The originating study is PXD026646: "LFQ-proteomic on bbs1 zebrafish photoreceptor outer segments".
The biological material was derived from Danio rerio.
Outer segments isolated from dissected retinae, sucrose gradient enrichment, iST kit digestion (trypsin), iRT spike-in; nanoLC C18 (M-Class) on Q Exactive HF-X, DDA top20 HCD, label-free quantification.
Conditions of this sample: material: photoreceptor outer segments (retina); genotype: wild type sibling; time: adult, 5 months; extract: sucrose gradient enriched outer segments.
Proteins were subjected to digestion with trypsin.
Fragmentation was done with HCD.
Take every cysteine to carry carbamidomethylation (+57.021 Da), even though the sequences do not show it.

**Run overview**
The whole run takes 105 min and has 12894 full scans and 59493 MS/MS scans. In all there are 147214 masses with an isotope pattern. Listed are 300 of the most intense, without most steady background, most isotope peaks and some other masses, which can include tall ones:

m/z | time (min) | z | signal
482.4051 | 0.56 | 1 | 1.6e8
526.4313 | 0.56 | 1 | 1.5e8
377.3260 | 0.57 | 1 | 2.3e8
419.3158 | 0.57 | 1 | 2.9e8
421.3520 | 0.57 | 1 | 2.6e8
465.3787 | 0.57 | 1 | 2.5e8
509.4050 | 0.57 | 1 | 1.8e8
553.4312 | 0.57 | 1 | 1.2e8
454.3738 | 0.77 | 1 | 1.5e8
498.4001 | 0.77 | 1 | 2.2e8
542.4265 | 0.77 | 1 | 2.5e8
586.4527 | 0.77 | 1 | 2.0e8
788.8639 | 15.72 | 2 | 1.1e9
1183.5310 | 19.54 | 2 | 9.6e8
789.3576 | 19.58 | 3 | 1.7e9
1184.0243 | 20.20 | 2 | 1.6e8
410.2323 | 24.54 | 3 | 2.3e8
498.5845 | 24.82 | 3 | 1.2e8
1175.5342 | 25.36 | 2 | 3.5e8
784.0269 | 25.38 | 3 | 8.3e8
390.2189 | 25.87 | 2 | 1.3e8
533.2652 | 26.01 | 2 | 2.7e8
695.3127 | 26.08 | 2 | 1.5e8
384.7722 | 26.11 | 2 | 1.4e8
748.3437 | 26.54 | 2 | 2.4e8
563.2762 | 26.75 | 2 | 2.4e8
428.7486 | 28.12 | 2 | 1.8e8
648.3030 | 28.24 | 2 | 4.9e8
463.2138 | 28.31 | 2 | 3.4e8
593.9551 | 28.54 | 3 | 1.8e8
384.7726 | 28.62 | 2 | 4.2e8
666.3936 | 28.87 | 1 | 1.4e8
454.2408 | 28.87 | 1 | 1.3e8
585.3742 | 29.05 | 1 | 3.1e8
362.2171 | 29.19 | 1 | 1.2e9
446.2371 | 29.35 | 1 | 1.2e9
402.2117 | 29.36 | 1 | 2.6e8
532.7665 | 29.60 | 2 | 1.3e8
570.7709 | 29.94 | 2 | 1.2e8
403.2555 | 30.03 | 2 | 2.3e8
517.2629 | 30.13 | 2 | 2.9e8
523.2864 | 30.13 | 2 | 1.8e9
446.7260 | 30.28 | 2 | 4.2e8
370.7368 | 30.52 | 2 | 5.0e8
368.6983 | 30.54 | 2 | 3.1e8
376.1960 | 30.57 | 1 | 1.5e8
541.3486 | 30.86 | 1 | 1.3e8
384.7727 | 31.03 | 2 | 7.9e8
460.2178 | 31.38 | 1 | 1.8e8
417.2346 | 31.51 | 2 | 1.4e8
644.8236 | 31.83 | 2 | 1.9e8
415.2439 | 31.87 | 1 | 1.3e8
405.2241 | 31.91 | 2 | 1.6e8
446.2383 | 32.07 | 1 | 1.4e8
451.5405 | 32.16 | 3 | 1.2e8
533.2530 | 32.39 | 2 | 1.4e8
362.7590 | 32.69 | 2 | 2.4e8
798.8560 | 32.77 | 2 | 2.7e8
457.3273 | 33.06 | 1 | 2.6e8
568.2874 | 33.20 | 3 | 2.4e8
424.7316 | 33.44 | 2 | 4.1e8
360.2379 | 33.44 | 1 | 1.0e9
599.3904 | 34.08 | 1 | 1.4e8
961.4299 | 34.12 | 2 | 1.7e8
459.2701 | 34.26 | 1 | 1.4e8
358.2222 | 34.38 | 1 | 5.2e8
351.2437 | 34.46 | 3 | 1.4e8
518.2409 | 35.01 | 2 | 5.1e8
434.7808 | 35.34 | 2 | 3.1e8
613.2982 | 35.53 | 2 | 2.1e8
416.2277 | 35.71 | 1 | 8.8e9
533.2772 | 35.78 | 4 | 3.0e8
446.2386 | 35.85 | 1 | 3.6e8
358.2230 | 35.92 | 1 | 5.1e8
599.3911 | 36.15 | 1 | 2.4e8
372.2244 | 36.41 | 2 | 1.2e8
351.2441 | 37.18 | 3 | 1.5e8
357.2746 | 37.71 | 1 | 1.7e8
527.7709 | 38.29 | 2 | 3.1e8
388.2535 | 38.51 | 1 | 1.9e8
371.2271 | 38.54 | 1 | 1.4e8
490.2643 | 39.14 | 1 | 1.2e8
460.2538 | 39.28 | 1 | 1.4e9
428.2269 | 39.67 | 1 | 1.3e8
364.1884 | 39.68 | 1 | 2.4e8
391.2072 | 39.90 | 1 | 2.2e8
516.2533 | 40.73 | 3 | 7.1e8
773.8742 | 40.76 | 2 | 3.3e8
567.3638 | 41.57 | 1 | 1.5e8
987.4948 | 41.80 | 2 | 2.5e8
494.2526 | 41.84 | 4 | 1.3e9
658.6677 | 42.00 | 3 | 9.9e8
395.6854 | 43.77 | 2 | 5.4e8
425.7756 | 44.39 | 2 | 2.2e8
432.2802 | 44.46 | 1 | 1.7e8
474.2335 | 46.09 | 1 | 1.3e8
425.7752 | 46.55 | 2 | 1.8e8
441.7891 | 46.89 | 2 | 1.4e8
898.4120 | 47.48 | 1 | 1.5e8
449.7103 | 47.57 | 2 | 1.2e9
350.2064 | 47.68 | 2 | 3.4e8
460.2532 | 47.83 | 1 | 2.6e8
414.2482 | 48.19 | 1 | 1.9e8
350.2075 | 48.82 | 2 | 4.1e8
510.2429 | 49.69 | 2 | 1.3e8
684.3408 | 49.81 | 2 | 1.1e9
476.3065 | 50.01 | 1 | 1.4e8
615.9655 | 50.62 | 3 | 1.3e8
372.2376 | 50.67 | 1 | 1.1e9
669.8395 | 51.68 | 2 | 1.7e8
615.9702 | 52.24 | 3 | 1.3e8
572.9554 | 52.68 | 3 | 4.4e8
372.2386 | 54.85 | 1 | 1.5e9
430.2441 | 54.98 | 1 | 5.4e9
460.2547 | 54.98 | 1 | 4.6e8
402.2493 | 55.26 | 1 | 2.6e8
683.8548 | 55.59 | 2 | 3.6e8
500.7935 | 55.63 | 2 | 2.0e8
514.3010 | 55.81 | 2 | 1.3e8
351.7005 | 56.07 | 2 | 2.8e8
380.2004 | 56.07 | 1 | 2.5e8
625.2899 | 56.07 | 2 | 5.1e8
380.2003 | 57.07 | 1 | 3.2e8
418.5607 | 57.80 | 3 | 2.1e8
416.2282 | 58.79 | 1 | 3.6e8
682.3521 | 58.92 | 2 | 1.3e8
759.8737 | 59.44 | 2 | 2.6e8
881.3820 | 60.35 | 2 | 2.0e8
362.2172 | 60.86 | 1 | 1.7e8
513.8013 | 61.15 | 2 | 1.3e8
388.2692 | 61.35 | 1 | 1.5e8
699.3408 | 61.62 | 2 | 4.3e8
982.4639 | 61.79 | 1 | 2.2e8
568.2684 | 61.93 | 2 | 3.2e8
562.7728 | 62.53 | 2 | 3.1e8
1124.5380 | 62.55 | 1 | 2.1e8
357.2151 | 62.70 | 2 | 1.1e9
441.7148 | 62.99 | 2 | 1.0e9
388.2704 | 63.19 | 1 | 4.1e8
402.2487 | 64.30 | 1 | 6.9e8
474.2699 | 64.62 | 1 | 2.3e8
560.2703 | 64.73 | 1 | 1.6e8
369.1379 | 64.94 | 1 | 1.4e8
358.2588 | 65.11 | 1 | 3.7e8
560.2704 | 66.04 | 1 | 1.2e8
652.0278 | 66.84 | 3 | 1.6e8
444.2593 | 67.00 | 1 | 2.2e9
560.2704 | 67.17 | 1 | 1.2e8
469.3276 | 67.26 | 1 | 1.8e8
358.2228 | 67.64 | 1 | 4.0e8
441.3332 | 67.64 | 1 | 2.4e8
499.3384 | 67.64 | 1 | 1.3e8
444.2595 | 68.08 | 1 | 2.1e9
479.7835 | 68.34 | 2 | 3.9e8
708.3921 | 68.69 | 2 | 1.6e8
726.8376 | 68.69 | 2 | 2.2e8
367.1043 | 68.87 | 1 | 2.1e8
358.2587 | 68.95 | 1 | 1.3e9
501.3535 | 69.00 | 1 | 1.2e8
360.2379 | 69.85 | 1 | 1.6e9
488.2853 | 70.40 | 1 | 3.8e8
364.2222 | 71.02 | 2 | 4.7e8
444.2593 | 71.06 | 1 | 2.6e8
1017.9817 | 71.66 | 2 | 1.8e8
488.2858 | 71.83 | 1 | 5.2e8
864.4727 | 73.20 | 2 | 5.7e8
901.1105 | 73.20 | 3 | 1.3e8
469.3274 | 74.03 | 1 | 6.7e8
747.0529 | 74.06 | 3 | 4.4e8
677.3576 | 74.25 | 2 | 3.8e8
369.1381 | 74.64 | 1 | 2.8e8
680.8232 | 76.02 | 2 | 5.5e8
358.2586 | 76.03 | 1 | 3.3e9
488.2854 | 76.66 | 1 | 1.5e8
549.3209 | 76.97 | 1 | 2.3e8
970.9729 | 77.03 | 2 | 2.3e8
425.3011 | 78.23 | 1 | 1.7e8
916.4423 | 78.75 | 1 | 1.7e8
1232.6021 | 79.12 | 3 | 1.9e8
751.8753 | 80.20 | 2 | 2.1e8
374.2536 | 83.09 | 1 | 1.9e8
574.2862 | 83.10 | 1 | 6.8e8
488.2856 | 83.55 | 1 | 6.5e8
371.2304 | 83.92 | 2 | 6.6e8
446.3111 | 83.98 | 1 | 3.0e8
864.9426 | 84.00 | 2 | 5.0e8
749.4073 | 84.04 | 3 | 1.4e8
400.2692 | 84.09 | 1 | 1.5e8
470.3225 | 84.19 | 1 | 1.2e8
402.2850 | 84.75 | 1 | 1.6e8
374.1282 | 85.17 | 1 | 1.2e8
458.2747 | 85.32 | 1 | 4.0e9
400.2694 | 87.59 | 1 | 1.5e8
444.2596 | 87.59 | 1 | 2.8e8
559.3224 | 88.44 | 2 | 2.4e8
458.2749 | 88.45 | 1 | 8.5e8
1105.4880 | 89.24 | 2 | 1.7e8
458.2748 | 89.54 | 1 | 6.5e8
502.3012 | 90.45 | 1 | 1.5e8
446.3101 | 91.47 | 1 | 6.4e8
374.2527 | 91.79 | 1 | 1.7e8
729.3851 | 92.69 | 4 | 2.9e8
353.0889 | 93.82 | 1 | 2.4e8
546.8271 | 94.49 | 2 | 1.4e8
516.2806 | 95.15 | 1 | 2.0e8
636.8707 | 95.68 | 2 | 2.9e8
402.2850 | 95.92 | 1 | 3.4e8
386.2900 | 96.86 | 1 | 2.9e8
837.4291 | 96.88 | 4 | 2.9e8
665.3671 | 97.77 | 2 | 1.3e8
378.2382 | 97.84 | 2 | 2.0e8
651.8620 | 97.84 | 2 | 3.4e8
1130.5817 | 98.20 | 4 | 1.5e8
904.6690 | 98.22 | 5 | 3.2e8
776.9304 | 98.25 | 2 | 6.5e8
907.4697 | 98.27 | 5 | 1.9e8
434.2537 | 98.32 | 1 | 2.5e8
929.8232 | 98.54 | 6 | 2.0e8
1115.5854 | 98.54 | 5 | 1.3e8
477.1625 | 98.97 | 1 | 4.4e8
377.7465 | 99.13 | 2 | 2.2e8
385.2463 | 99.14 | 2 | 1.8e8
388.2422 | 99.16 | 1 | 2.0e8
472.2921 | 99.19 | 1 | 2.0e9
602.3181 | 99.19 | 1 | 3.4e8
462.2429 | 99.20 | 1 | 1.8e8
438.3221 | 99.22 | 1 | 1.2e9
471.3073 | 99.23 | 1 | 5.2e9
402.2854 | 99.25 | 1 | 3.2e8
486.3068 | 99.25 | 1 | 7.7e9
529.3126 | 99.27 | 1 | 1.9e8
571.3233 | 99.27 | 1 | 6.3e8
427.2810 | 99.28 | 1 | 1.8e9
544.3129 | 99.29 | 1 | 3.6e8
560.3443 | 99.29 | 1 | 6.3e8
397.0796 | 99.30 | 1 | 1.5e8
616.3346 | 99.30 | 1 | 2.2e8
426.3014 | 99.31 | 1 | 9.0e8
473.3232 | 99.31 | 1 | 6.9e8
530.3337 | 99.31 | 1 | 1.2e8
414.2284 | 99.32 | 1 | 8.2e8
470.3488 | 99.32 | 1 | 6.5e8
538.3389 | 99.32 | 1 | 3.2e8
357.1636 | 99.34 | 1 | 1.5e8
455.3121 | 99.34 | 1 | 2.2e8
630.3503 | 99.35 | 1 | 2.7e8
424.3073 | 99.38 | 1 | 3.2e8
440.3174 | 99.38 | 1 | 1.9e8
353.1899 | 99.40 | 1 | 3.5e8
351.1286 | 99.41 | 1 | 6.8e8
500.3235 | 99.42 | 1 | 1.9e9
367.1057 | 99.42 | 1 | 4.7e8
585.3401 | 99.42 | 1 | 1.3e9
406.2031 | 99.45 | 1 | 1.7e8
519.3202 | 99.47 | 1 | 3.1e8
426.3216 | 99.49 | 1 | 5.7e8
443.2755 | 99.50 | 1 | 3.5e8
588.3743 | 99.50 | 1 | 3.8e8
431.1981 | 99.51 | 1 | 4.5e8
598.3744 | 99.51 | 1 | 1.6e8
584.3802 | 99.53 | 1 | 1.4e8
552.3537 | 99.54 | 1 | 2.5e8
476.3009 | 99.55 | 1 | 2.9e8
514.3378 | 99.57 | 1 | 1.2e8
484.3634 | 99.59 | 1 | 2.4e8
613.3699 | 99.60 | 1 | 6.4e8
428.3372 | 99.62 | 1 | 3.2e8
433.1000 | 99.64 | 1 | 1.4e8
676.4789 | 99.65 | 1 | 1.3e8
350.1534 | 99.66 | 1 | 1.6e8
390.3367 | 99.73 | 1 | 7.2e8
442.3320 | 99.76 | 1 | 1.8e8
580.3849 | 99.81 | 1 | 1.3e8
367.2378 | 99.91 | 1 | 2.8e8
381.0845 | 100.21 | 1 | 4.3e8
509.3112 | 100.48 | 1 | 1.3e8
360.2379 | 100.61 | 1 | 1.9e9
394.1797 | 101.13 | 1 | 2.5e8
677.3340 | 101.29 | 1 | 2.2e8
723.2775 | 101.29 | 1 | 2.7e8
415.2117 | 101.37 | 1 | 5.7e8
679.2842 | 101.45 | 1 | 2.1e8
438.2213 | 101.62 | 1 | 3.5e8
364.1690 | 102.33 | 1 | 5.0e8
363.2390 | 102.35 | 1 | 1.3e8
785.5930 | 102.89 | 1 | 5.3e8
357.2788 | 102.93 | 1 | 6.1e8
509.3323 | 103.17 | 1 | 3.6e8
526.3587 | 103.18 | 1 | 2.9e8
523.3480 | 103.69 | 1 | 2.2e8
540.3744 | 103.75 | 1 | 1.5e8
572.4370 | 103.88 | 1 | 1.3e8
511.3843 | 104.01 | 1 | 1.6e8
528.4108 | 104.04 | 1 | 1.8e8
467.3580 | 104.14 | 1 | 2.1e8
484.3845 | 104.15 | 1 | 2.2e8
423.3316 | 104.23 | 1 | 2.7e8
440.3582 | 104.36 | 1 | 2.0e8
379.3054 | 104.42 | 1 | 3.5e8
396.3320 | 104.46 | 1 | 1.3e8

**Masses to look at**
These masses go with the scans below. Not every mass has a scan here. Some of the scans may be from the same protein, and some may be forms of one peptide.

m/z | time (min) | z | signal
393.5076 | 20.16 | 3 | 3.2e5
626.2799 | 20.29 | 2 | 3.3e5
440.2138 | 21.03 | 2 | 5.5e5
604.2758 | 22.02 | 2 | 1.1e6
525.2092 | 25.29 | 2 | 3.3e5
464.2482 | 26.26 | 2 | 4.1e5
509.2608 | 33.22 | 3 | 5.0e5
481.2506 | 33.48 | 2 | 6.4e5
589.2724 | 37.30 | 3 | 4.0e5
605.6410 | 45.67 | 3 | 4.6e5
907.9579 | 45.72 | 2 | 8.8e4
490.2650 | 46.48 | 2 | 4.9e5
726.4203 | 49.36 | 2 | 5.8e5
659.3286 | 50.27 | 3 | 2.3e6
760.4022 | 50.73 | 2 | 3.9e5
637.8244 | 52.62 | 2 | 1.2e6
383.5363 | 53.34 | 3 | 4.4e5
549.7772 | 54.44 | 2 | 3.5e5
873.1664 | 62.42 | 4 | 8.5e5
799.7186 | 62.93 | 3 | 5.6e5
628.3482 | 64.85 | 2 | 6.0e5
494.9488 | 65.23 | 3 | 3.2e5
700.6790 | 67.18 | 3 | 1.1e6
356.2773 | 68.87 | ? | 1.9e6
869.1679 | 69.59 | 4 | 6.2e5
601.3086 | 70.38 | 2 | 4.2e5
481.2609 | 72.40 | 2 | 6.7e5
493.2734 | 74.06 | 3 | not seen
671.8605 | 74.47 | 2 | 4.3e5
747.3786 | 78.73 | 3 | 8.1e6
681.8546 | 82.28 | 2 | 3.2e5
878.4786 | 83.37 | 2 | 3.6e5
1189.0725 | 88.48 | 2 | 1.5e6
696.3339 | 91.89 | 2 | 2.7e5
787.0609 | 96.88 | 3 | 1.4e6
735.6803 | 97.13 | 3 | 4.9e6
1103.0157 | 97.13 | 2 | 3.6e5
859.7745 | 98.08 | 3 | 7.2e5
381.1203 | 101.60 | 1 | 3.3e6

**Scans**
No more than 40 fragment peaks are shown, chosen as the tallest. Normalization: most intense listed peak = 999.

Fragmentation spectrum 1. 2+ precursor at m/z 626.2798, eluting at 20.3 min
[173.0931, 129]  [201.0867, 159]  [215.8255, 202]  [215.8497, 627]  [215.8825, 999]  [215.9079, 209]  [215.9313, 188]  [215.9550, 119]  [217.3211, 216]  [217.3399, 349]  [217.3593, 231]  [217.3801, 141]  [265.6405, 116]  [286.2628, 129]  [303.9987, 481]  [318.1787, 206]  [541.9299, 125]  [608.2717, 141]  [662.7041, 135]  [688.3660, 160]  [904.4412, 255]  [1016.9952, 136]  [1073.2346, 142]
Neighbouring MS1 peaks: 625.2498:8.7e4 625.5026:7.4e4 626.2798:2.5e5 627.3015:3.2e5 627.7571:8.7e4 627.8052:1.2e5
Candidate: AEM[Oxidation]TDAEGLGNK (0.90)
From: Dynactin subunit 1a isoform X1 (dctn1a, A0AC58FY45)
Labelled peaks:
  904.4412 y_9
  318.1787 y_3
  688.3660 y_7
  201.0867 b_2
  173.0931 a_2

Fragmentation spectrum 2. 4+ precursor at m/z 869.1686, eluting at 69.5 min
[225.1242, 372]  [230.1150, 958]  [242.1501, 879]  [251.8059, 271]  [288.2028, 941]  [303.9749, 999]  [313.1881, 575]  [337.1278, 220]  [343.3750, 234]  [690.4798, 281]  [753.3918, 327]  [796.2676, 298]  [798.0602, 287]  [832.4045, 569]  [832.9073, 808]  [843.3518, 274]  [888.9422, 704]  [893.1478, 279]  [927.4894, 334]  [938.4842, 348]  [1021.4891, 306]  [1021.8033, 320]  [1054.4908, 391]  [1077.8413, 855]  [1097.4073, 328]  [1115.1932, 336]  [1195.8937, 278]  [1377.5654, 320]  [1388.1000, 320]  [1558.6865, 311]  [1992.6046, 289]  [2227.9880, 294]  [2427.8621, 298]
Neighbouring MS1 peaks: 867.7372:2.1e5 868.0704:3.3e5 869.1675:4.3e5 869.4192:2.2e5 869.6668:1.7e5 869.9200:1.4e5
Candidate: IQAVNDFGHGPESNMVIGYSGEDKPSAAPTDLR as its M+1 isotope (0.60)
From: Neural cell adhesion molecule L1 (nfasca, A0AB32U460), if the peptide is right
Labelled peaks:
  230.1150 internal SAA
  288.2028 y_2
  242.1501 b_2
  1077.8413 y_31^3
  832.9073 y_16^2 13C
  888.9422 y_17^2
  313.1881 b_3
  832.4045 y_16^2
  225.1242 b_2-17
  938.4842 y_18^2
  927.4894 y_9
  1021.4891 b_10-18

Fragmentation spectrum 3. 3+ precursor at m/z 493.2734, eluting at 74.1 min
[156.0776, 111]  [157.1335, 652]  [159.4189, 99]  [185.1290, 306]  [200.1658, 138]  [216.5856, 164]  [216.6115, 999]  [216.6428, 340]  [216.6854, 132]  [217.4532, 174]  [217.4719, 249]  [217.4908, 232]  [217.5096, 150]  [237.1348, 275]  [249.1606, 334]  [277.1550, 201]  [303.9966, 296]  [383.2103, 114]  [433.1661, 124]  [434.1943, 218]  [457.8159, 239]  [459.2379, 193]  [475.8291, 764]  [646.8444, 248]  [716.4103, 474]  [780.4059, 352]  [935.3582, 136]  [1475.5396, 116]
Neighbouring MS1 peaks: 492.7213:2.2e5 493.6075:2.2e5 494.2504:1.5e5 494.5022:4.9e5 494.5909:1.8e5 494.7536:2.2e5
Candidate: ALYIVHPTM[Oxidation]FIR as its M+1 isotope (0.80)
From: Arhgap1 protein (arhgap1, Q568D8), if the peptide is right
Labelled peaks:
  157.1335 a_2
  716.4103 y_6-64
  780.4059 y_6
  185.1290 b_2
  646.8444 y_10^2
  459.2379 y_7^2

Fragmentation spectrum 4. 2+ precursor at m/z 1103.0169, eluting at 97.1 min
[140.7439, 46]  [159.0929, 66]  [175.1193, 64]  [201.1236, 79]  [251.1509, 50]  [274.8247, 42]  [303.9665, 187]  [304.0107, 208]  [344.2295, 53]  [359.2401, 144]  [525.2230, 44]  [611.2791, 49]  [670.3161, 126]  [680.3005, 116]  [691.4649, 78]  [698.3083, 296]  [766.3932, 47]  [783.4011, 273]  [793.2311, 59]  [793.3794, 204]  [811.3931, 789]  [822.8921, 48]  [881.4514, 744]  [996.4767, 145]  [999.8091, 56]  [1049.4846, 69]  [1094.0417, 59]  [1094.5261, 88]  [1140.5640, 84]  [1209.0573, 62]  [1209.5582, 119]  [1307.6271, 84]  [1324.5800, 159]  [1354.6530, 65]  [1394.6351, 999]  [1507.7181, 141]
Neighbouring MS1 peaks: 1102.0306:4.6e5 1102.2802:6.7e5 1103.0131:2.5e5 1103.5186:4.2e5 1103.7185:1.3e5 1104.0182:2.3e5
Candidate: SLGDTSHLPWDDPFYDIAR (0.99)
From: Arhgap1 protein (arhgap1, Q568D8)
Labelled peaks:
  1394.6351 y_11
  811.3931 b_8
  881.4514 y_7
  698.3083 b_7
  783.4011 a_8
  793.3794 b_8-18
  1324.5800 b_12
  996.4767 y_8
  359.2401 y_3
  1507.7181 y_12
  670.3161 a_7
  1209.5582 b_11
  680.3005 b_7-18
  1094.5261 b_10
  201.1236 b_2
  159.0929 imm. W
  175.1193 y_1
  251.1509 internal HL
  822.8921 y_13^2
  766.3932 y_6-18

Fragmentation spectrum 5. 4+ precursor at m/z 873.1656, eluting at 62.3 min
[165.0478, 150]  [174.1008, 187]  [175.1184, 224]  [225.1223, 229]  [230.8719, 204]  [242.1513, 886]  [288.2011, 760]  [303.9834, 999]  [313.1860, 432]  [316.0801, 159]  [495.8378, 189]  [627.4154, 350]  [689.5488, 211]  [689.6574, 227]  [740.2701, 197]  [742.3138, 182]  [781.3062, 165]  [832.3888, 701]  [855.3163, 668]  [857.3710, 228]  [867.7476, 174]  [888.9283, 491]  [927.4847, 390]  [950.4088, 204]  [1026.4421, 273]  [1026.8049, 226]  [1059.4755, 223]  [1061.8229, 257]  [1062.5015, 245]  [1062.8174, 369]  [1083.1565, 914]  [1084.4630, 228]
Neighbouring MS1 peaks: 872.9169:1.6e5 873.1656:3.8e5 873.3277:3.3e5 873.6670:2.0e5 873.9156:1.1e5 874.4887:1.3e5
Candidate: IQAVNDFGHGPESNM[Oxidation]VIGYSGEDKPSAAPTDLR as its M+1 isotope (0.55)
From: Neural cell adhesion molecule L1 (nfasca, A0AB32U460), if the peptide is right
Labelled peaks:
  1083.1565 y_31^3
  242.1513 b_2
  288.2011 y_2
  832.3888 y_16^2
  888.9283 y_17^2
  313.1860 b_3
  927.4847 y_9
  1026.4421 y_29^3
  225.1223 b_2-17
  175.1184 y_1
  1059.4755 y_30^3

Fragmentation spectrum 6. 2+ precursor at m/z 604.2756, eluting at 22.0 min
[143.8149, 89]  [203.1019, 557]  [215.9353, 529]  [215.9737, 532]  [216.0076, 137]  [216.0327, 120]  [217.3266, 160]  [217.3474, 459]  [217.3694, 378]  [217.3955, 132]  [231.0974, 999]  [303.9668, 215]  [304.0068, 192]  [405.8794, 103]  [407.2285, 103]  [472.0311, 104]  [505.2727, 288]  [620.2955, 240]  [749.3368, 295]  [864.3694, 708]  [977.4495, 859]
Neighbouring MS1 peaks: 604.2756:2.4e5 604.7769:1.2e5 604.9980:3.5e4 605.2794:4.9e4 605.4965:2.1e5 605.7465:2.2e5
Candidate: TEIDEDTASAR (0.99)
From: Neural cell adhesion molecule L1 (nfasca, A0AB32U460)
Labelled peaks:
  231.0974 b_2
  977.4495 y_9
  864.3694 y_8
  203.1019 a_2
  749.3368 y_7
  505.2727 y_5
  620.2955 y_6

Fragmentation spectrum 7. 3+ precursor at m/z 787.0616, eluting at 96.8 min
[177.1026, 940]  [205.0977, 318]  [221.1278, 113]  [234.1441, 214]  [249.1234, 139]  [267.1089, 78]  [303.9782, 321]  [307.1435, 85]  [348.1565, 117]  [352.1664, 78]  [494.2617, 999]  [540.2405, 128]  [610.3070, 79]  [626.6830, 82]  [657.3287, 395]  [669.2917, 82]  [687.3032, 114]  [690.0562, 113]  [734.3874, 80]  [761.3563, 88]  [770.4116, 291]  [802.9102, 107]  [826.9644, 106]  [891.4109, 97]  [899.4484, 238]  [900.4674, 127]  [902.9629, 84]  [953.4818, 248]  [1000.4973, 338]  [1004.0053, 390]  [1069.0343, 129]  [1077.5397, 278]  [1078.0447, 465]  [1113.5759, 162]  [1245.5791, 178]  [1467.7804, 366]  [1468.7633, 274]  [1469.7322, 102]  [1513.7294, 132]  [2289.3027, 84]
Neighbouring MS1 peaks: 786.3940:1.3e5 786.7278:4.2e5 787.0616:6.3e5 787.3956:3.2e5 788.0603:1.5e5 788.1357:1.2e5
Candidate: GFFTTAEHPSGILTELYPYSK as its M+1 isotope (0.99)
From: Neural cell adhesion molecule L1 (nfasca, A0AB32U460)
Labelled peaks:
  494.2617 y_4
  177.1026 a_2
  1078.0447 y_19^2 13C
  657.3287 y_5
  1004.0053 y_18^2
  1467.7804 y_13
  1000.4973 y_8
  205.0977 b_2
  770.4116 y_6
  1077.5397 y_19^2
  953.4818 y_17^2
  899.4484 y_7
  234.1441 y_2
  1245.5791 b_12
  1113.5759 y_9
  249.1234 internal FT
  1069.0343 y_19-17^2
  348.1565 internal PYS
  221.1278 internal FT-28
  802.9102 y_14^2
  891.4109 b_8
  902.9629 y_16^2
  734.3874 y_13^2
  352.1664 b_3
  267.1089 internal EH

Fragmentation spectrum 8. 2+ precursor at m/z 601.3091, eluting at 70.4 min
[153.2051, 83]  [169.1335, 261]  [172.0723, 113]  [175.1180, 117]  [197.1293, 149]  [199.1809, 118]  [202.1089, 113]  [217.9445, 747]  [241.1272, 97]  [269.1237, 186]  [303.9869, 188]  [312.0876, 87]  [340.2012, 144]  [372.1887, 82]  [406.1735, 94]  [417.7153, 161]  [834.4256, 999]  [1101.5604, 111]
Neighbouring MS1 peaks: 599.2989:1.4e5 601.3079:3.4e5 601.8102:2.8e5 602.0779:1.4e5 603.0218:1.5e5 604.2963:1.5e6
Candidate: GNPVPTFQWR (0.90)
From: Neural cell adhesion molecule L1 (nfasca, A0AB32U460)
Labelled peaks:
  834.4256 y_6
  169.1335 internal PV-28
  269.1237 b_3
  417.7153 y_6^2
  197.1293 internal PV
  175.1180 y_1
  172.0723 b_2
  241.1272 a_3

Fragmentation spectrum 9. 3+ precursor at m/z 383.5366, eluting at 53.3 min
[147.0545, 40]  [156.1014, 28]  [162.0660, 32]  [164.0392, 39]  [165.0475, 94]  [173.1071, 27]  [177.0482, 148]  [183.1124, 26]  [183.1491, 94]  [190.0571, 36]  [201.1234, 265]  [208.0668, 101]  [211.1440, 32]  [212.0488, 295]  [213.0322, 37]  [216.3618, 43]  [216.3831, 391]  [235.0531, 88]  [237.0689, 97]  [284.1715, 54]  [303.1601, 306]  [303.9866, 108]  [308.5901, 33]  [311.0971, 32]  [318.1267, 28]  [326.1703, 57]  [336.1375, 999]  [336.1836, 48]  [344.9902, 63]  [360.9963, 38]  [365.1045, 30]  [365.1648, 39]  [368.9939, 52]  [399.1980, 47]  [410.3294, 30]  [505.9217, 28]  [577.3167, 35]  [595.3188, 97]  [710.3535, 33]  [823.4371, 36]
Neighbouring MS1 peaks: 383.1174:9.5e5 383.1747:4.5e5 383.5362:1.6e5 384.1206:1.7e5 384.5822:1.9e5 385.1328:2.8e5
Candidate: DLPLDPVDHK (0.99)
From: Neural cell adhesion molecule L1 (nfasca, A0AB32U460)
Labelled peaks:
  201.1234 a_2
  595.3188 y_5
  326.1703 b_3
  284.1715 y_2
  399.1980 y_3
  823.4371 y_7

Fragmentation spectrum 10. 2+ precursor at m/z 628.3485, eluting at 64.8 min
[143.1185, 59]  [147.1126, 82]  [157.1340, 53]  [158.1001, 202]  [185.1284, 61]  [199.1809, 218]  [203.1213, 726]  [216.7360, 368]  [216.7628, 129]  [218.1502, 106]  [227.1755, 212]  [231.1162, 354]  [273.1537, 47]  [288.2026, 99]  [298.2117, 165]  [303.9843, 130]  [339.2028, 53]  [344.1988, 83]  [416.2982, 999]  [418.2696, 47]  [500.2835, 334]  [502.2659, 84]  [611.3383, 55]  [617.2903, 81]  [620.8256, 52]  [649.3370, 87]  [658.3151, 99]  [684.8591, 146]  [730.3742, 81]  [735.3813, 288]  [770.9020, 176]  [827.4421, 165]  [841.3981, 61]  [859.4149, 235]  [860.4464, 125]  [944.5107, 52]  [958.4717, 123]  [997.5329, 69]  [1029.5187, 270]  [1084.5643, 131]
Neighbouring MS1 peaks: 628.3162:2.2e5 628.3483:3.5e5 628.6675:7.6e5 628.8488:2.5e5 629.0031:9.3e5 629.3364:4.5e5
Candidate: LLAVEIDTPER (0.99)
From: Cadherin-related family member 1a (cdhr1a, Q6B3P0)
Labelled peaks:
  1029.5187 y_9
  859.4149 y_7
  199.1809 a_2
  227.1755 b_2
  298.2117 b_3
  958.4717 y_8
  502.2659 y_4
  617.2903 y_5
  730.3742 y_6
  841.3981 y_7-18

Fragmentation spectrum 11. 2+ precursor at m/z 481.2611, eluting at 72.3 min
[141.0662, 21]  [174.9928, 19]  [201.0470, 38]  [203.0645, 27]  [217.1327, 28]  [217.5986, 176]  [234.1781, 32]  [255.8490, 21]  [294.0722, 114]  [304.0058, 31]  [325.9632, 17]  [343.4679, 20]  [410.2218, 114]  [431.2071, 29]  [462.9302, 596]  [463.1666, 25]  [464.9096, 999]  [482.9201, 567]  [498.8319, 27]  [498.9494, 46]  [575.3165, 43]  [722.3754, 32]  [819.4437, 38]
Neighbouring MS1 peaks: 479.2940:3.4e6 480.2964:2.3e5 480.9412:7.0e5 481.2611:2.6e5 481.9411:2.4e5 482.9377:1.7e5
Candidate: AAPFWLEK (0.75)
From: Neural cell adhesion molecule L1 (nfasca, A0AB32U460), if the peptide is right
Labelled peaks:
  410.2218 y_6^2
  575.3165 y_4
  819.4437 y_6
  722.3754 y_5

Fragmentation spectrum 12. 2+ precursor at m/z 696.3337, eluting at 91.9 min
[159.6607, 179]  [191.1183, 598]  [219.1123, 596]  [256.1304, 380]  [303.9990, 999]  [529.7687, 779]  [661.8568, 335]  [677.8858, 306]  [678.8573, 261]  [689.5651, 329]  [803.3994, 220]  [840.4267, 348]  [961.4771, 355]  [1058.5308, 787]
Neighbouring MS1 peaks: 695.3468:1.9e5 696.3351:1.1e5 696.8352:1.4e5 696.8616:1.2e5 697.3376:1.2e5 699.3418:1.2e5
Candidate: AFDPGTSFQFFK (0.90)
From: Calcipressin-1 isoform X1 (rcan1b, A0AC58JG00)
Labelled peaks:
  1058.5308 y_9
  529.7687 y_9^2
  191.1183 a_2
  219.1123 b_2
  256.1304 internal PGT
  961.4771 y_8

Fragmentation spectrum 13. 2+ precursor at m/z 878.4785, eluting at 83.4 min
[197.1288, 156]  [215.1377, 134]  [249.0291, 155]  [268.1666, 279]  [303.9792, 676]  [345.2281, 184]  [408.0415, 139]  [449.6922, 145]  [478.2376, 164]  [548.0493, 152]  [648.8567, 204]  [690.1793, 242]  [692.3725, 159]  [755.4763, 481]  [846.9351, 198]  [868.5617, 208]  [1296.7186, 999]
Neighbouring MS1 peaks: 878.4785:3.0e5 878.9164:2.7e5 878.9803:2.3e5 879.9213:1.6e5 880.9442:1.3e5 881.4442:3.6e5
Candidate: ITASSPDTDLPTVIGLR (0.90)
From: Pyrroline-5-carboxylate reductase (pycr1a, Q6P971)
Labelled peaks:
  1296.7186 y_12
  755.4763 y_7
  268.1666 b_3-18
  868.5617 y_8
  648.8567 y_12^2
  345.2281 y_3
  692.3725 y_13^2
  197.1288 b_2-18
  215.1377 b_2

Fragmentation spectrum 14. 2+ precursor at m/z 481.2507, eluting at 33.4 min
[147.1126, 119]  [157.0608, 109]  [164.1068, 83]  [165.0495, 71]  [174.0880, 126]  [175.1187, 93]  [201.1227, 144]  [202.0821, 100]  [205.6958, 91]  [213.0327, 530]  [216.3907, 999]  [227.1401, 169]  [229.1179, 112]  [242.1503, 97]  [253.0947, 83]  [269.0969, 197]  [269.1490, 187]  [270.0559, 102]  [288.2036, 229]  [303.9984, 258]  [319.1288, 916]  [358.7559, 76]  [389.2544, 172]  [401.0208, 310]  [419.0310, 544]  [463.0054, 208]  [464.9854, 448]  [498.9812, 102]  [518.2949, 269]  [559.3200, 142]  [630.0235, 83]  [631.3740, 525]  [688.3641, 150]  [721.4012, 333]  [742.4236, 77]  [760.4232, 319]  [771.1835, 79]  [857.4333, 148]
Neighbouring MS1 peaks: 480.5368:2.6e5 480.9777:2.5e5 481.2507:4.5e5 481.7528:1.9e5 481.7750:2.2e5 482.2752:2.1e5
Candidate: NSELETLR (0.99)
From: Dynactin subunit 1a isoform X1 (dctn1a, A0AC58FY45)
Labelled peaks:
  631.3740 y_5
  760.4232 y_6
  518.2949 y_4
  288.2036 y_2
  389.2544 y_3
  174.0880 a_2
  202.0821 b_2
  175.1187 y_1

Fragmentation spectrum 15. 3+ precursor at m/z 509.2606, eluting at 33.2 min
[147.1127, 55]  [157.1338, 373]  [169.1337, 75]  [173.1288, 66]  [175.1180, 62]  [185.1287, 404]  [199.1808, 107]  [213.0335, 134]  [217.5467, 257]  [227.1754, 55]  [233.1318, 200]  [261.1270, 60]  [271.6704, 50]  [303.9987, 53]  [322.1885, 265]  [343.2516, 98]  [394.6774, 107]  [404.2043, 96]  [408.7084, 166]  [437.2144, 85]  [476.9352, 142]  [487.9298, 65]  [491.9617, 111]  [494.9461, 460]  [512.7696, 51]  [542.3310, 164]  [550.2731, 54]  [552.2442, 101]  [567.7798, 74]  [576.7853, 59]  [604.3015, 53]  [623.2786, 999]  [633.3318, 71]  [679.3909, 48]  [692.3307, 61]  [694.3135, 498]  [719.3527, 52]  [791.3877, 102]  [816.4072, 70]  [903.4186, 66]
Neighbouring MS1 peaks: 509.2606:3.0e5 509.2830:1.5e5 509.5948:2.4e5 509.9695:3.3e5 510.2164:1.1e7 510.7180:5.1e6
Candidate: M[Oxidation]LLESEQHPGQLK (0.90)
From: Pyrroline-5-carboxylate reductase (pycr1a, Q6P971)
Labelled peaks:
  233.1318 a_2
  542.3310 y_5
  567.7798 y_10-18^2
  633.3318 y_11^2
  487.9298 precursor-64^3
  261.1270 b_2
  576.7853 y_10^2
  147.1127 y_1
  271.6704 y_5^2
  679.3909 y_6

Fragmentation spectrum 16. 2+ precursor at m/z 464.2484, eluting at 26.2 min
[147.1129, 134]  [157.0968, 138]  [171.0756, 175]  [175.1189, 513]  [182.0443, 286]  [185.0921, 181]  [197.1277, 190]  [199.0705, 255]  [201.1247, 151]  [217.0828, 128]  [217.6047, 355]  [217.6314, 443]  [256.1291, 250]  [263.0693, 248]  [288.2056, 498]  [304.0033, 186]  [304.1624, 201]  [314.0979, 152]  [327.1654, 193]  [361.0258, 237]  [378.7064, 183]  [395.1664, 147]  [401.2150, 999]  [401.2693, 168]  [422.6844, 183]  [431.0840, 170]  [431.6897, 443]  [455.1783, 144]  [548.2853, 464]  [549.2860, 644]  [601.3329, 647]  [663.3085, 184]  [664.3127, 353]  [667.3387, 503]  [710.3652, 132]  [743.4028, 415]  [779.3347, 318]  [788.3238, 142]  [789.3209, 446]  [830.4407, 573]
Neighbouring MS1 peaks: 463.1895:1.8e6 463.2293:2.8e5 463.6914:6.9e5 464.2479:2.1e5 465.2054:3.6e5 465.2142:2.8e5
Candidate: PSAAPTDLR (0.99)
From: Neural cell adhesion molecule L1 (nfasca, A0AB32U460)
Labelled peaks:
  601.3329 y_5
  830.4407 y_8
  175.1189 y_1
  288.2056 y_2
  743.4028 y_7
  256.1291 b_3
  327.1654 b_4
  185.0921 b_2
  157.0968 a_2

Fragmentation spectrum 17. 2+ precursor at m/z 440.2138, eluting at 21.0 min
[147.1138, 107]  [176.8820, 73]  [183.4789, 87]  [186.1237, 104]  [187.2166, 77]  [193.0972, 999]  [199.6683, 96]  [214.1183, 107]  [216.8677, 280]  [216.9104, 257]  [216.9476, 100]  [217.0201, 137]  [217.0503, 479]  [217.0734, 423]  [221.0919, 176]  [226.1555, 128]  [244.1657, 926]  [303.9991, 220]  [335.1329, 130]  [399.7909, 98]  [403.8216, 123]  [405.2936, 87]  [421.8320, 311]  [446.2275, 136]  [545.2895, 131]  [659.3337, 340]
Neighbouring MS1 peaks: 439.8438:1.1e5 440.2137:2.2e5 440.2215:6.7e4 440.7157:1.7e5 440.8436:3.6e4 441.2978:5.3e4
Candidate: GYNVSDPK (0.99)
From: Uncharacterized protein si:dkey-56m19.5 (si:dkey-56m19.5, A0ACD6B7M3)
Labelled peaks:
  193.0972 a_2
  244.1657 y_2
  659.3337 y_6
  221.0919 b_2
  446.2275 y_4
  545.2895 y_5
  335.1329 b_3
  226.1555 y_2-18
  214.1183 internal NV
  147.1138 y_1
  186.1237 internal NV-28

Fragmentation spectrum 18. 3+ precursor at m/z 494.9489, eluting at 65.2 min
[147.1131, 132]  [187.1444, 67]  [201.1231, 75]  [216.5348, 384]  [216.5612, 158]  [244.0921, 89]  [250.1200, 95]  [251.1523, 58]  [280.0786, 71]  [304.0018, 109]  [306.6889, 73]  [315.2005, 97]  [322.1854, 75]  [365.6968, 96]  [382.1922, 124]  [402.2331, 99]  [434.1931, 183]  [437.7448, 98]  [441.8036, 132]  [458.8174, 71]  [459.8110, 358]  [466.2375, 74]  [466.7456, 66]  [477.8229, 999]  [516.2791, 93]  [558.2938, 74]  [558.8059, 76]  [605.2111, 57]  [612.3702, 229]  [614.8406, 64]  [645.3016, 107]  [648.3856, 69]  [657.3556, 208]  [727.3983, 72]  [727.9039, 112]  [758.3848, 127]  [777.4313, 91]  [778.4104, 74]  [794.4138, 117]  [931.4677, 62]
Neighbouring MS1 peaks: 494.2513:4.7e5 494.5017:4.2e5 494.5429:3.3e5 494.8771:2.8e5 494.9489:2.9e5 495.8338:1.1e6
Candidate: LSSHGYILPLSPAK (0.99)
From: Septin (septin2, F1QQN9)
Labelled peaks:
  612.3702 y_6
  147.1131 y_1
  758.3848 b_7
  645.3016 b_6
  402.2331 y_4
  315.2005 y_3
  201.1231 b_2
  306.6889 y_6^2

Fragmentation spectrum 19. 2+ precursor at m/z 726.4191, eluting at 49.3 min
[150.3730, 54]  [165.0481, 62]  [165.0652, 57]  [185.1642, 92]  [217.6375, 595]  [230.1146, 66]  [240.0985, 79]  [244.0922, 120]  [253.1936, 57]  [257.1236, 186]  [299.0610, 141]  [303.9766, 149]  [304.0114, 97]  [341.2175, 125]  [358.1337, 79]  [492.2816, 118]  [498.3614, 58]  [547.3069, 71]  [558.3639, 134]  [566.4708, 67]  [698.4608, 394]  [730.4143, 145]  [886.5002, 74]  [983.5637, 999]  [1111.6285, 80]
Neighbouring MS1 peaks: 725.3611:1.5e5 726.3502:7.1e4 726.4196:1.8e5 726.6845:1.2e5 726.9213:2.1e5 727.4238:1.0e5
Candidate: VLQQPGVTAAGVGVR (0.90)
From: Pyrroline-5-carboxylate reductase (pycr1a, Q6P971)
Labelled peaks:
  983.5637 y_11
  257.1236 internal QQ
  730.4143 y_8
  341.2175 b_3
  492.2816 y_11^2
  185.1642 a_2
  1111.6285 y_12
  886.5002 y_10
  547.3069 y_12-18^2

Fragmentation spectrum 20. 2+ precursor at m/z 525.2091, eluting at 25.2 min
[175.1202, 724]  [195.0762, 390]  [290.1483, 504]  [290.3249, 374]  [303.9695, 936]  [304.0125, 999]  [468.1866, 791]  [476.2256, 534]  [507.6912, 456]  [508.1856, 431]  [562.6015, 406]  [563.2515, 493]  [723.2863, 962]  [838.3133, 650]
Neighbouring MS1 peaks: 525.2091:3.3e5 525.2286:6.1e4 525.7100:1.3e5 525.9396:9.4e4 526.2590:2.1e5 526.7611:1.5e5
Candidate: NPDCSWDR (0.99)
From: Cytochrome c oxidase subunit NDUFA4 (ndufa4, Q6PBH5)
Labelled peaks:
  723.2863 y_5
  468.1866 y_7^2
  175.1202 y_1
  838.3133 y_6
  476.2256 y_3
  290.1483 y_2
  563.2515 y_4
  195.0762 b_2-17

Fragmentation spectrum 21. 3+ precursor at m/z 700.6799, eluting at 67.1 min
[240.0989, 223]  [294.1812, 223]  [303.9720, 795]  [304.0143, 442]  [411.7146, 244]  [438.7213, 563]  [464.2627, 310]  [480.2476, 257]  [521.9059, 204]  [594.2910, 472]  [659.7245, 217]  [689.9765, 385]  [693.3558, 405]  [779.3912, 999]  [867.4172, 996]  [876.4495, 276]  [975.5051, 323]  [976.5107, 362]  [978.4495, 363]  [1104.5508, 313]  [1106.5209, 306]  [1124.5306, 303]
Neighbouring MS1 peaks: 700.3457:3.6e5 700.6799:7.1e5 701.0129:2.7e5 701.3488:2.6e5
Candidate: VNIHWEPVEQSSVNGEFK as its M+1 isotope (0.99)
From: Neural cell adhesion molecule L1 (nfasca, A0AB32U460)
Labelled peaks:
  779.3912 b_6
  867.4172 y_8
  438.7213 b_7^2
  594.2910 y_5
  693.3558 y_6
  978.4495 y_9-17
  976.5107 b_8 13C
  975.5051 b_8
  1104.5508 b_9
  464.2627 b_4
  1106.5209 y_10-18
  1124.5306 y_10
  876.4495 b_7
  480.2476 y_4
  294.1812 y_2

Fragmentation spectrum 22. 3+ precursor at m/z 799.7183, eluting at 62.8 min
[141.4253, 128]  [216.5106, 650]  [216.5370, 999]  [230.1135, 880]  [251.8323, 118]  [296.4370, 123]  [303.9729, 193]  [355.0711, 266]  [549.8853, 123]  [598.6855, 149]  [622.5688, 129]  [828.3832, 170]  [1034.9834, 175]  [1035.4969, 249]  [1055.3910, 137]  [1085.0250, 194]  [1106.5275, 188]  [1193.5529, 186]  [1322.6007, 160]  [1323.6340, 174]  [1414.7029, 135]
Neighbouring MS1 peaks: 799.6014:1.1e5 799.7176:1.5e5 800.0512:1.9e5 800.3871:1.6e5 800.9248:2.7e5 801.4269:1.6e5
Candidate: TQVGAGEVYAVESPHFTNEAYK (0.90)
From: Neural cell adhesion molecule L1 (nfasca, A0AB32U460)
Labelled peaks:
  230.1135 b_2
  1106.5275 y_9
  1193.5529 y_10
  1034.9834 y_19^2
  828.3832 y_14^2
  1322.6007 y_11

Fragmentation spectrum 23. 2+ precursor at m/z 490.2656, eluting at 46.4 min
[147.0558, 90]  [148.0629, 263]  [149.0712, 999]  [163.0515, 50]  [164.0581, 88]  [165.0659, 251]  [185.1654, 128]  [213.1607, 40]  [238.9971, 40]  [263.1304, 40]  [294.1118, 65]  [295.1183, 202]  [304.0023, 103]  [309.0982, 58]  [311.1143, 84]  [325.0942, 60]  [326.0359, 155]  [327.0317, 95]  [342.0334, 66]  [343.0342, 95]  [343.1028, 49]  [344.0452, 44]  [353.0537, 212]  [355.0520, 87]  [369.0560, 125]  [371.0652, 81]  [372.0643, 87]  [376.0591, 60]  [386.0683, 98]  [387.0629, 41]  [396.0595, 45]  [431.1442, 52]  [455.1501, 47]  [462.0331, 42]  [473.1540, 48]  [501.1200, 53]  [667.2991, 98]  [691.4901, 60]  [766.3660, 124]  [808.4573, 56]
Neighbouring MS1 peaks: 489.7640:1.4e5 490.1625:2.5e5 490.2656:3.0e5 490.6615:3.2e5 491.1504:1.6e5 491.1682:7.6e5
Candidate: VIVFNACR as its M+1 isotope (0.45)
From: Arhgap1 protein (arhgap1, Q568D8), if the peptide is right
Labelled peaks:
  185.1654 a_2
  766.3660 y_6
  667.2991 y_5
  213.1607 b_2

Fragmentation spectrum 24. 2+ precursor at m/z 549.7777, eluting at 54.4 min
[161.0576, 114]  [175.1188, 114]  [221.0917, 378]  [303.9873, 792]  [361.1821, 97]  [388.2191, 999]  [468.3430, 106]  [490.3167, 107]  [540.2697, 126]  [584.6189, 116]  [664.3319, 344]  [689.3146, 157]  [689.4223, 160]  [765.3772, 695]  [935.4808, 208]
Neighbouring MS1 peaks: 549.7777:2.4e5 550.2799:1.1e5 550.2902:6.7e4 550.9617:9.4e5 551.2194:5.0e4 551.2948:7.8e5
Candidate: YGITFEPGSK (0.99)
From: Cadherin-related family member 1a (cdhr1a, Q6B3P0)
Labelled peaks:
  388.2191 y_4
  765.3772 y_7
  221.0917 b_2
  664.3319 y_6
  935.4808 y_9

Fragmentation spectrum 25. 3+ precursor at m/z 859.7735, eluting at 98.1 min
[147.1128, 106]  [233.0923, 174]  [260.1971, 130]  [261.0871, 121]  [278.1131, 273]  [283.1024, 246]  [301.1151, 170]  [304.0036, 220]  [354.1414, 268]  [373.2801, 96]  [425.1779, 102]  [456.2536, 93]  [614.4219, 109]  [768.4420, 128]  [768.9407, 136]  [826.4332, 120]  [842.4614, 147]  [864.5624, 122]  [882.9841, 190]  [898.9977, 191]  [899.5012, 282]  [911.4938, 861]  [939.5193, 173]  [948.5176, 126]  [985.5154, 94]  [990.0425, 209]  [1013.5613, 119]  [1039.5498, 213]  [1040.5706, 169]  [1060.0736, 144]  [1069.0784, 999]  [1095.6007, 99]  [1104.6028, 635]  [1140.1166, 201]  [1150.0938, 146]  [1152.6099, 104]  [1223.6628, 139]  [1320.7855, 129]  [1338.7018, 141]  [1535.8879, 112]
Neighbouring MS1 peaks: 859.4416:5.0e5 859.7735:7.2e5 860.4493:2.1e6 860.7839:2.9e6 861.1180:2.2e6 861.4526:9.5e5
Candidate: YNSGEEVNFSQLEDVHLAAVILK as its M+2 isotope (0.85); or YNSGEEVN[Deamidated]FSQLEDVHLAAVILK as its M+1 isotope (0.05)
From: Arhgap1 protein (arhgap1, Q568D8)
Labelled peaks (top candidate):
  899.5012 y_16^2 13C
  278.1131 b_2
  898.9977 y_16^2
  939.5193 y_17-18^2
  768.9407 y_14^2 13C
  260.1971 y_2
  1320.7855 y_12
  768.4420 y_14^2
  864.5624 y_8
  261.0871 b_2-17
  1535.8879 y_14
  614.4219 y_6
  147.1128 y_1
  373.2801 y_3

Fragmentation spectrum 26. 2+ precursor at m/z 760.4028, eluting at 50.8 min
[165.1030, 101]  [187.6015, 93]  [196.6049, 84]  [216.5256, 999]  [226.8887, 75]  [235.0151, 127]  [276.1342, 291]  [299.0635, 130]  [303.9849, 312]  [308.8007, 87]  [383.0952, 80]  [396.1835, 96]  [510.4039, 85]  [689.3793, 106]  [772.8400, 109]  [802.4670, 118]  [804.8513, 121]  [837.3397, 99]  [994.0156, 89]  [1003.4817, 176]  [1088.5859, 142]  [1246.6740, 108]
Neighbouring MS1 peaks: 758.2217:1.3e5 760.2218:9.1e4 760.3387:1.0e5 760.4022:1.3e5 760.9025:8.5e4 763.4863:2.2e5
Candidate: TTASASAQLLEQTAK (0.90)
From: Dynactin subunit 1a isoform X1 (dctn1a, A0AC58FY45)
Labelled peaks:
  1088.5859 y_10
  802.4670 y_7
  1246.6740 y_12
  689.3793 y_6

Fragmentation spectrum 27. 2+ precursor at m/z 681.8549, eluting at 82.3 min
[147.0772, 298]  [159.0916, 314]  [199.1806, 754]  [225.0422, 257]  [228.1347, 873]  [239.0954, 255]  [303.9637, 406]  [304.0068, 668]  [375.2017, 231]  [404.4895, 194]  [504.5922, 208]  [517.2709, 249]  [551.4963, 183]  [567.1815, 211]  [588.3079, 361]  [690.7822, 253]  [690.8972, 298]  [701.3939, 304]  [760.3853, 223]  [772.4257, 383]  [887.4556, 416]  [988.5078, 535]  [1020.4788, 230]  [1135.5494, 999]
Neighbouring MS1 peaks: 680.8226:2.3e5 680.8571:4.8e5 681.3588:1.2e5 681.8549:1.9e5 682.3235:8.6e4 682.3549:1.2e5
Candidate: INFTDALAAAEAR (0.99)
From: Calcipressin-1 isoform X1 (rcan1b, A0AC58JG00)
Labelled peaks:
  228.1347 b_2
  988.5078 b_10
  887.4556 y_9
  772.4257 y_8
  588.3079 y_6
  701.3939 y_7
  517.2709 y_5
  375.2017 b_3

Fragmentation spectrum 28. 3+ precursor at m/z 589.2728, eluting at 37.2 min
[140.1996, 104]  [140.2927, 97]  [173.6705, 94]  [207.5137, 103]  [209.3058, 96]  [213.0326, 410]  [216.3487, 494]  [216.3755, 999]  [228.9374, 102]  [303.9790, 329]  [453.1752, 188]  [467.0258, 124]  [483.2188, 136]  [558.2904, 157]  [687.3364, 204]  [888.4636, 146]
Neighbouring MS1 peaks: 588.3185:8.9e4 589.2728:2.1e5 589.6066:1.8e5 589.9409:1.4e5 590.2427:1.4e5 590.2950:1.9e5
Candidate: EHEGPQSNTVEFYTK (0.60)
From: Neural cell adhesion molecule L1 (nfasca, A0AB32U460), if the peptide is right
Labelled peaks:
  687.3364 y_5
  453.1752 b_4
  558.2904 y_4

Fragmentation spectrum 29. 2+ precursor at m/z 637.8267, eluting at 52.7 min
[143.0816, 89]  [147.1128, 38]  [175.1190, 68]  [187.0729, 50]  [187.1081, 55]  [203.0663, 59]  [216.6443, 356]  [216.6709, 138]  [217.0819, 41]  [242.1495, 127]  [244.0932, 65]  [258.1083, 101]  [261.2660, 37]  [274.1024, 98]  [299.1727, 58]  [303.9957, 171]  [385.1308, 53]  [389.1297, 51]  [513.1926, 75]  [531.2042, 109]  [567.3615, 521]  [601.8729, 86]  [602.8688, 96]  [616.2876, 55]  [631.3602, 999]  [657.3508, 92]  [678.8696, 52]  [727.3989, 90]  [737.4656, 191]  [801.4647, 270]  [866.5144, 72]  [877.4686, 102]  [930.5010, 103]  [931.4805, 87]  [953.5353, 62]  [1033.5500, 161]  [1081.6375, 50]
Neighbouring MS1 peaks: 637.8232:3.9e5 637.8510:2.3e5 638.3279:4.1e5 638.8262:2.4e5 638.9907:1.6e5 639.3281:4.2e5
Candidate: AADSEGIPLVM[Oxidation]R (0.99)
From: Arhgap1 protein (arhgap1, Q568D8)
Labelled peaks:
  631.3602 y_5
  567.3615 y_5-64
  801.4647 y_7
  737.4656 y_7-64
  531.2042 b_6
  930.5010 y_8
  258.1083 b_3
  274.1024 internal ADS
  143.0816 b_2
  513.1926 b_6-18
  866.5144 y_8-64
  175.1190 y_1
  953.5353 y_9-64
  389.1297 internal DSEG

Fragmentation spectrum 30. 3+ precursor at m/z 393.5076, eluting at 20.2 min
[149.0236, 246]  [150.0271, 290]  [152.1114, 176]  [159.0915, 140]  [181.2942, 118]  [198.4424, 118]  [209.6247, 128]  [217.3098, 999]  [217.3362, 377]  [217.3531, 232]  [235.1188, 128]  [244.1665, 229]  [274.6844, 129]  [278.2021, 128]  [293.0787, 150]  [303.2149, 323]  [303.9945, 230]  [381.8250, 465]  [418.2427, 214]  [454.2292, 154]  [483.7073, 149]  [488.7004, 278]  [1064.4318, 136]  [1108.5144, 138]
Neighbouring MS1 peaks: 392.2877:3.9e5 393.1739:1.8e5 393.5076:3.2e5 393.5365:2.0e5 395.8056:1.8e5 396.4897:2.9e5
Candidate: NPDCSWDRK as its M+1 isotope (0.25)
From: Cytochrome c oxidase subunit NDUFA4 (ndufa4, Q6PBH5), if the peptide is right
Labelled peaks:
  303.2149 y_2
  418.2427 y_3
  152.1114 y_2^2
  483.7073 y_7^2
  159.0915 imm. W
  209.6247 y_3^2

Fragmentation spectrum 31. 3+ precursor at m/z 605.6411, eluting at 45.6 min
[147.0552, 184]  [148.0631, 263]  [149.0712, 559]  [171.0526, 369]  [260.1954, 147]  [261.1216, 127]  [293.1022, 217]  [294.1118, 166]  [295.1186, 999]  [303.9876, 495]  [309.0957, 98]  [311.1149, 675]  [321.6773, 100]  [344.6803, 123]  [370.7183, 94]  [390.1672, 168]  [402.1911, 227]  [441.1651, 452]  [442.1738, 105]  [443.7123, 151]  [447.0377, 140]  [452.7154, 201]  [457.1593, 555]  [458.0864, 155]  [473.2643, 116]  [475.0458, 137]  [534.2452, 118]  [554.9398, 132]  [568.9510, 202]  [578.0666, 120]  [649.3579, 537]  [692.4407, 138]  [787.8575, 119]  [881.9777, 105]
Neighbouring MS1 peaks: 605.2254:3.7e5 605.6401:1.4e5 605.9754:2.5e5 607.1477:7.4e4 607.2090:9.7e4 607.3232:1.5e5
Candidate: HVVHNTDTYVPYEIK (0.99)
From: Neural cell adhesion molecule L1 (nfasca, A0AB32U460)
Labelled peaks:
  649.3579 y_5
  402.1911 b_7^2
  452.7154 b_8^2
  443.7123 b_8-18^2
  260.1954 y_2
  344.6803 b_6^2
  534.2452 b_9^2
  473.2643 b_4

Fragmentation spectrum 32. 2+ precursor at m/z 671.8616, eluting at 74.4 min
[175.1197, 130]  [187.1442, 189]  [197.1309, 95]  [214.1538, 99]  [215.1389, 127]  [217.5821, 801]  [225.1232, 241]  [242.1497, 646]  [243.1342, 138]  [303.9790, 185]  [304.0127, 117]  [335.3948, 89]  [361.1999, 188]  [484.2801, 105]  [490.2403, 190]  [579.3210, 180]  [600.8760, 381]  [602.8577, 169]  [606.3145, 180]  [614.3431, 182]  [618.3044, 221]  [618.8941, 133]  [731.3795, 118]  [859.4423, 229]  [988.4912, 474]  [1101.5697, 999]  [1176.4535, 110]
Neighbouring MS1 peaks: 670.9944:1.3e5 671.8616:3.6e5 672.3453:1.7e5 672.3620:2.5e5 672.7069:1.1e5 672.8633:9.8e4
Candidate: IQLEQLQEWR (0.99)
From: Dynactin subunit 1a isoform X1 (dctn1a, A0AC58FY45)
Labelled peaks:
  1101.5697 y_8
  242.1497 b_2
  988.4912 y_7
  225.1232 b_2-17
  859.4423 y_6
  618.3044 y_4
  490.2403 y_3
  361.1999 y_2
  606.3145 y_9-18^2
  243.1342 internal LE
  175.1197 y_1
  215.1389 internal LE-28
  731.3795 y_5
  484.2801 b_4
  214.1538 a_2

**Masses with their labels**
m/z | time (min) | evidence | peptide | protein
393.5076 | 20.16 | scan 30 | NPDCSWDRK as its M+1 isotope (only a guess) | ndufa4, if the peptide is right
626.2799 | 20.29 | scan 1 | AEM[Oxidation]TDAEGLGNK | dctn1a
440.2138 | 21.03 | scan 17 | GYNVSDPK | si:dkey-56m19.5
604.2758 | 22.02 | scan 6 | TEIDEDTASAR | nfasca
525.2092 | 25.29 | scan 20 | NPDCSWDR | ndufa4
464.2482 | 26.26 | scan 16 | PSAAPTDLR | nfasca
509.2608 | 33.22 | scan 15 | M[Oxidation]LLESEQHPGQLK | pycr1a
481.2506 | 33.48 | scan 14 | NSELETLR | dctn1a
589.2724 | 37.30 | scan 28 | EHEGPQSNTVEFYTK (uncertain) | nfasca, if the peptide is right
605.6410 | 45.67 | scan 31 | HVVHNTDTYVPYEIK | nfasca
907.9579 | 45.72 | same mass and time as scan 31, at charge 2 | HVVHNTDTYVPYEIK | nfasca
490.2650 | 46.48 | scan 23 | VIVFNACR as its M+1 isotope (only a guess) | arhgap1, if the peptide is right
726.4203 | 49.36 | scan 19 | VLQQPGVTAAGVGVR | pycr1a
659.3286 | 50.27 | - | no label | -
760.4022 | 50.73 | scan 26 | TTASASAQLLEQTAK | dctn1a
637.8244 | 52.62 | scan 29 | AADSEGIPLVM[Oxidation]R | arhgap1
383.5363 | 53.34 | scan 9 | DLPLDPVDHK | nfasca
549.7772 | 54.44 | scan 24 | YGITFEPGSK | cdhr1a
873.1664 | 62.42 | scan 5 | IQAVNDFGHGPESNM[Oxidation]VIGYSGEDKPSAAPTDLR as its M+1 isotope (uncertain) | nfasca, if the peptide is right
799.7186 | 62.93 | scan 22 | TQVGAGEVYAVESPHFTNEAYK | nfasca
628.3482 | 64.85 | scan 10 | LLAVEIDTPER | cdhr1a
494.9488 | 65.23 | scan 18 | LSSHGYILPLSPAK | septin2
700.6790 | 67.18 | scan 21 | VNIHWEPVEQSSVNGEFK as its M+1 isotope | nfasca
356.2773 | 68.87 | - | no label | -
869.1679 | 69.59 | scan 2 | IQAVNDFGHGPESNMVIGYSGEDKPSAAPTDLR as its M+1 isotope (uncertain) | nfasca, if the peptide is right
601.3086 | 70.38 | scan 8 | GNPVPTFQWR | nfasca
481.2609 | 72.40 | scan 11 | AAPFWLEK (uncertain) | nfasca, if the peptide is right
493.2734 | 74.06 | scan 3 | ALYIVHPTM[Oxidation]FIR as its M+1 isotope (uncertain) | arhgap1, if the peptide is right
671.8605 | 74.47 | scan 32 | IQLEQLQEWR | dctn1a
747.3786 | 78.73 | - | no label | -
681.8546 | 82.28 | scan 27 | INFTDALAAAEAR | rcan1b
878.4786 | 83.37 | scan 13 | ITASSPDTDLPTVIGLR | pycr1a
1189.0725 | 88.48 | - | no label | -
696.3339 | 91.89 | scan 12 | AFDPGTSFQFFK | rcan1b
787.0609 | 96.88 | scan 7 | GFFTTAEHPSGILTELYPYSK as its M+1 isotope | nfasca
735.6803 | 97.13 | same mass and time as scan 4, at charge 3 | SLGDTSHLPWDDPFYDIAR | arhgap1
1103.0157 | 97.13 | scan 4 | SLGDTSHLPWDDPFYDIAR | arhgap1
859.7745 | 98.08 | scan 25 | YNSGEEVNFSQLEDVHLAAVILK as its M+2 isotope | arhgap1
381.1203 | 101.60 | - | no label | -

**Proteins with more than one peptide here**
- Scans 1, 14, 26 and 32: 4 peptides of Dynactin subunit 1a isoform X1 (dctn1a, A0AC58FY45). These scans cover residues 234-243, 380-387, 914-925 and 1149-1163 of its 1250 residues.
- Scans 4, 25 and 29: 3 peptides of Arhgap1 protein (arhgap1, Q568D8). These scans cover residues 51-69, 254-265 and 298-320 of its 434 residues. Scans 3 and 23 may belong here too.
- Scans 6, 7, 8, 9, 16, 21, 22 and 31: 8 peptides of Neural cell adhesion molecule L1 (nfasca, A0AB32U460). These scans cover residues 68-77, 613-623, 802-816, 841-849, 858-875, 901-921, 1028-1049 and 1095-1104 of its 1194 residues. Scans 2, 5, 11 and 28 may belong here too.
- Scans 10 and 24: 2 peptides of Cadherin-related family member 1a (cdhr1a, Q6B3P0). These scans cover residues 73-82 and 447-457 of its 857 residues.
- Scans 12 and 27: 2 peptides of Calcipressin-1 isoform X1 (rcan1b, A0AC58JG00). These scans cover residues 49-60 and 67-79 of its 208 residues.
- Scans 13, 15 and 19: 3 peptides of Pyrroline-5-carboxylate reductase (pycr1a, Q6P971). These scans cover residues 30-46, 216-228 and 290-304 of its 320 residues.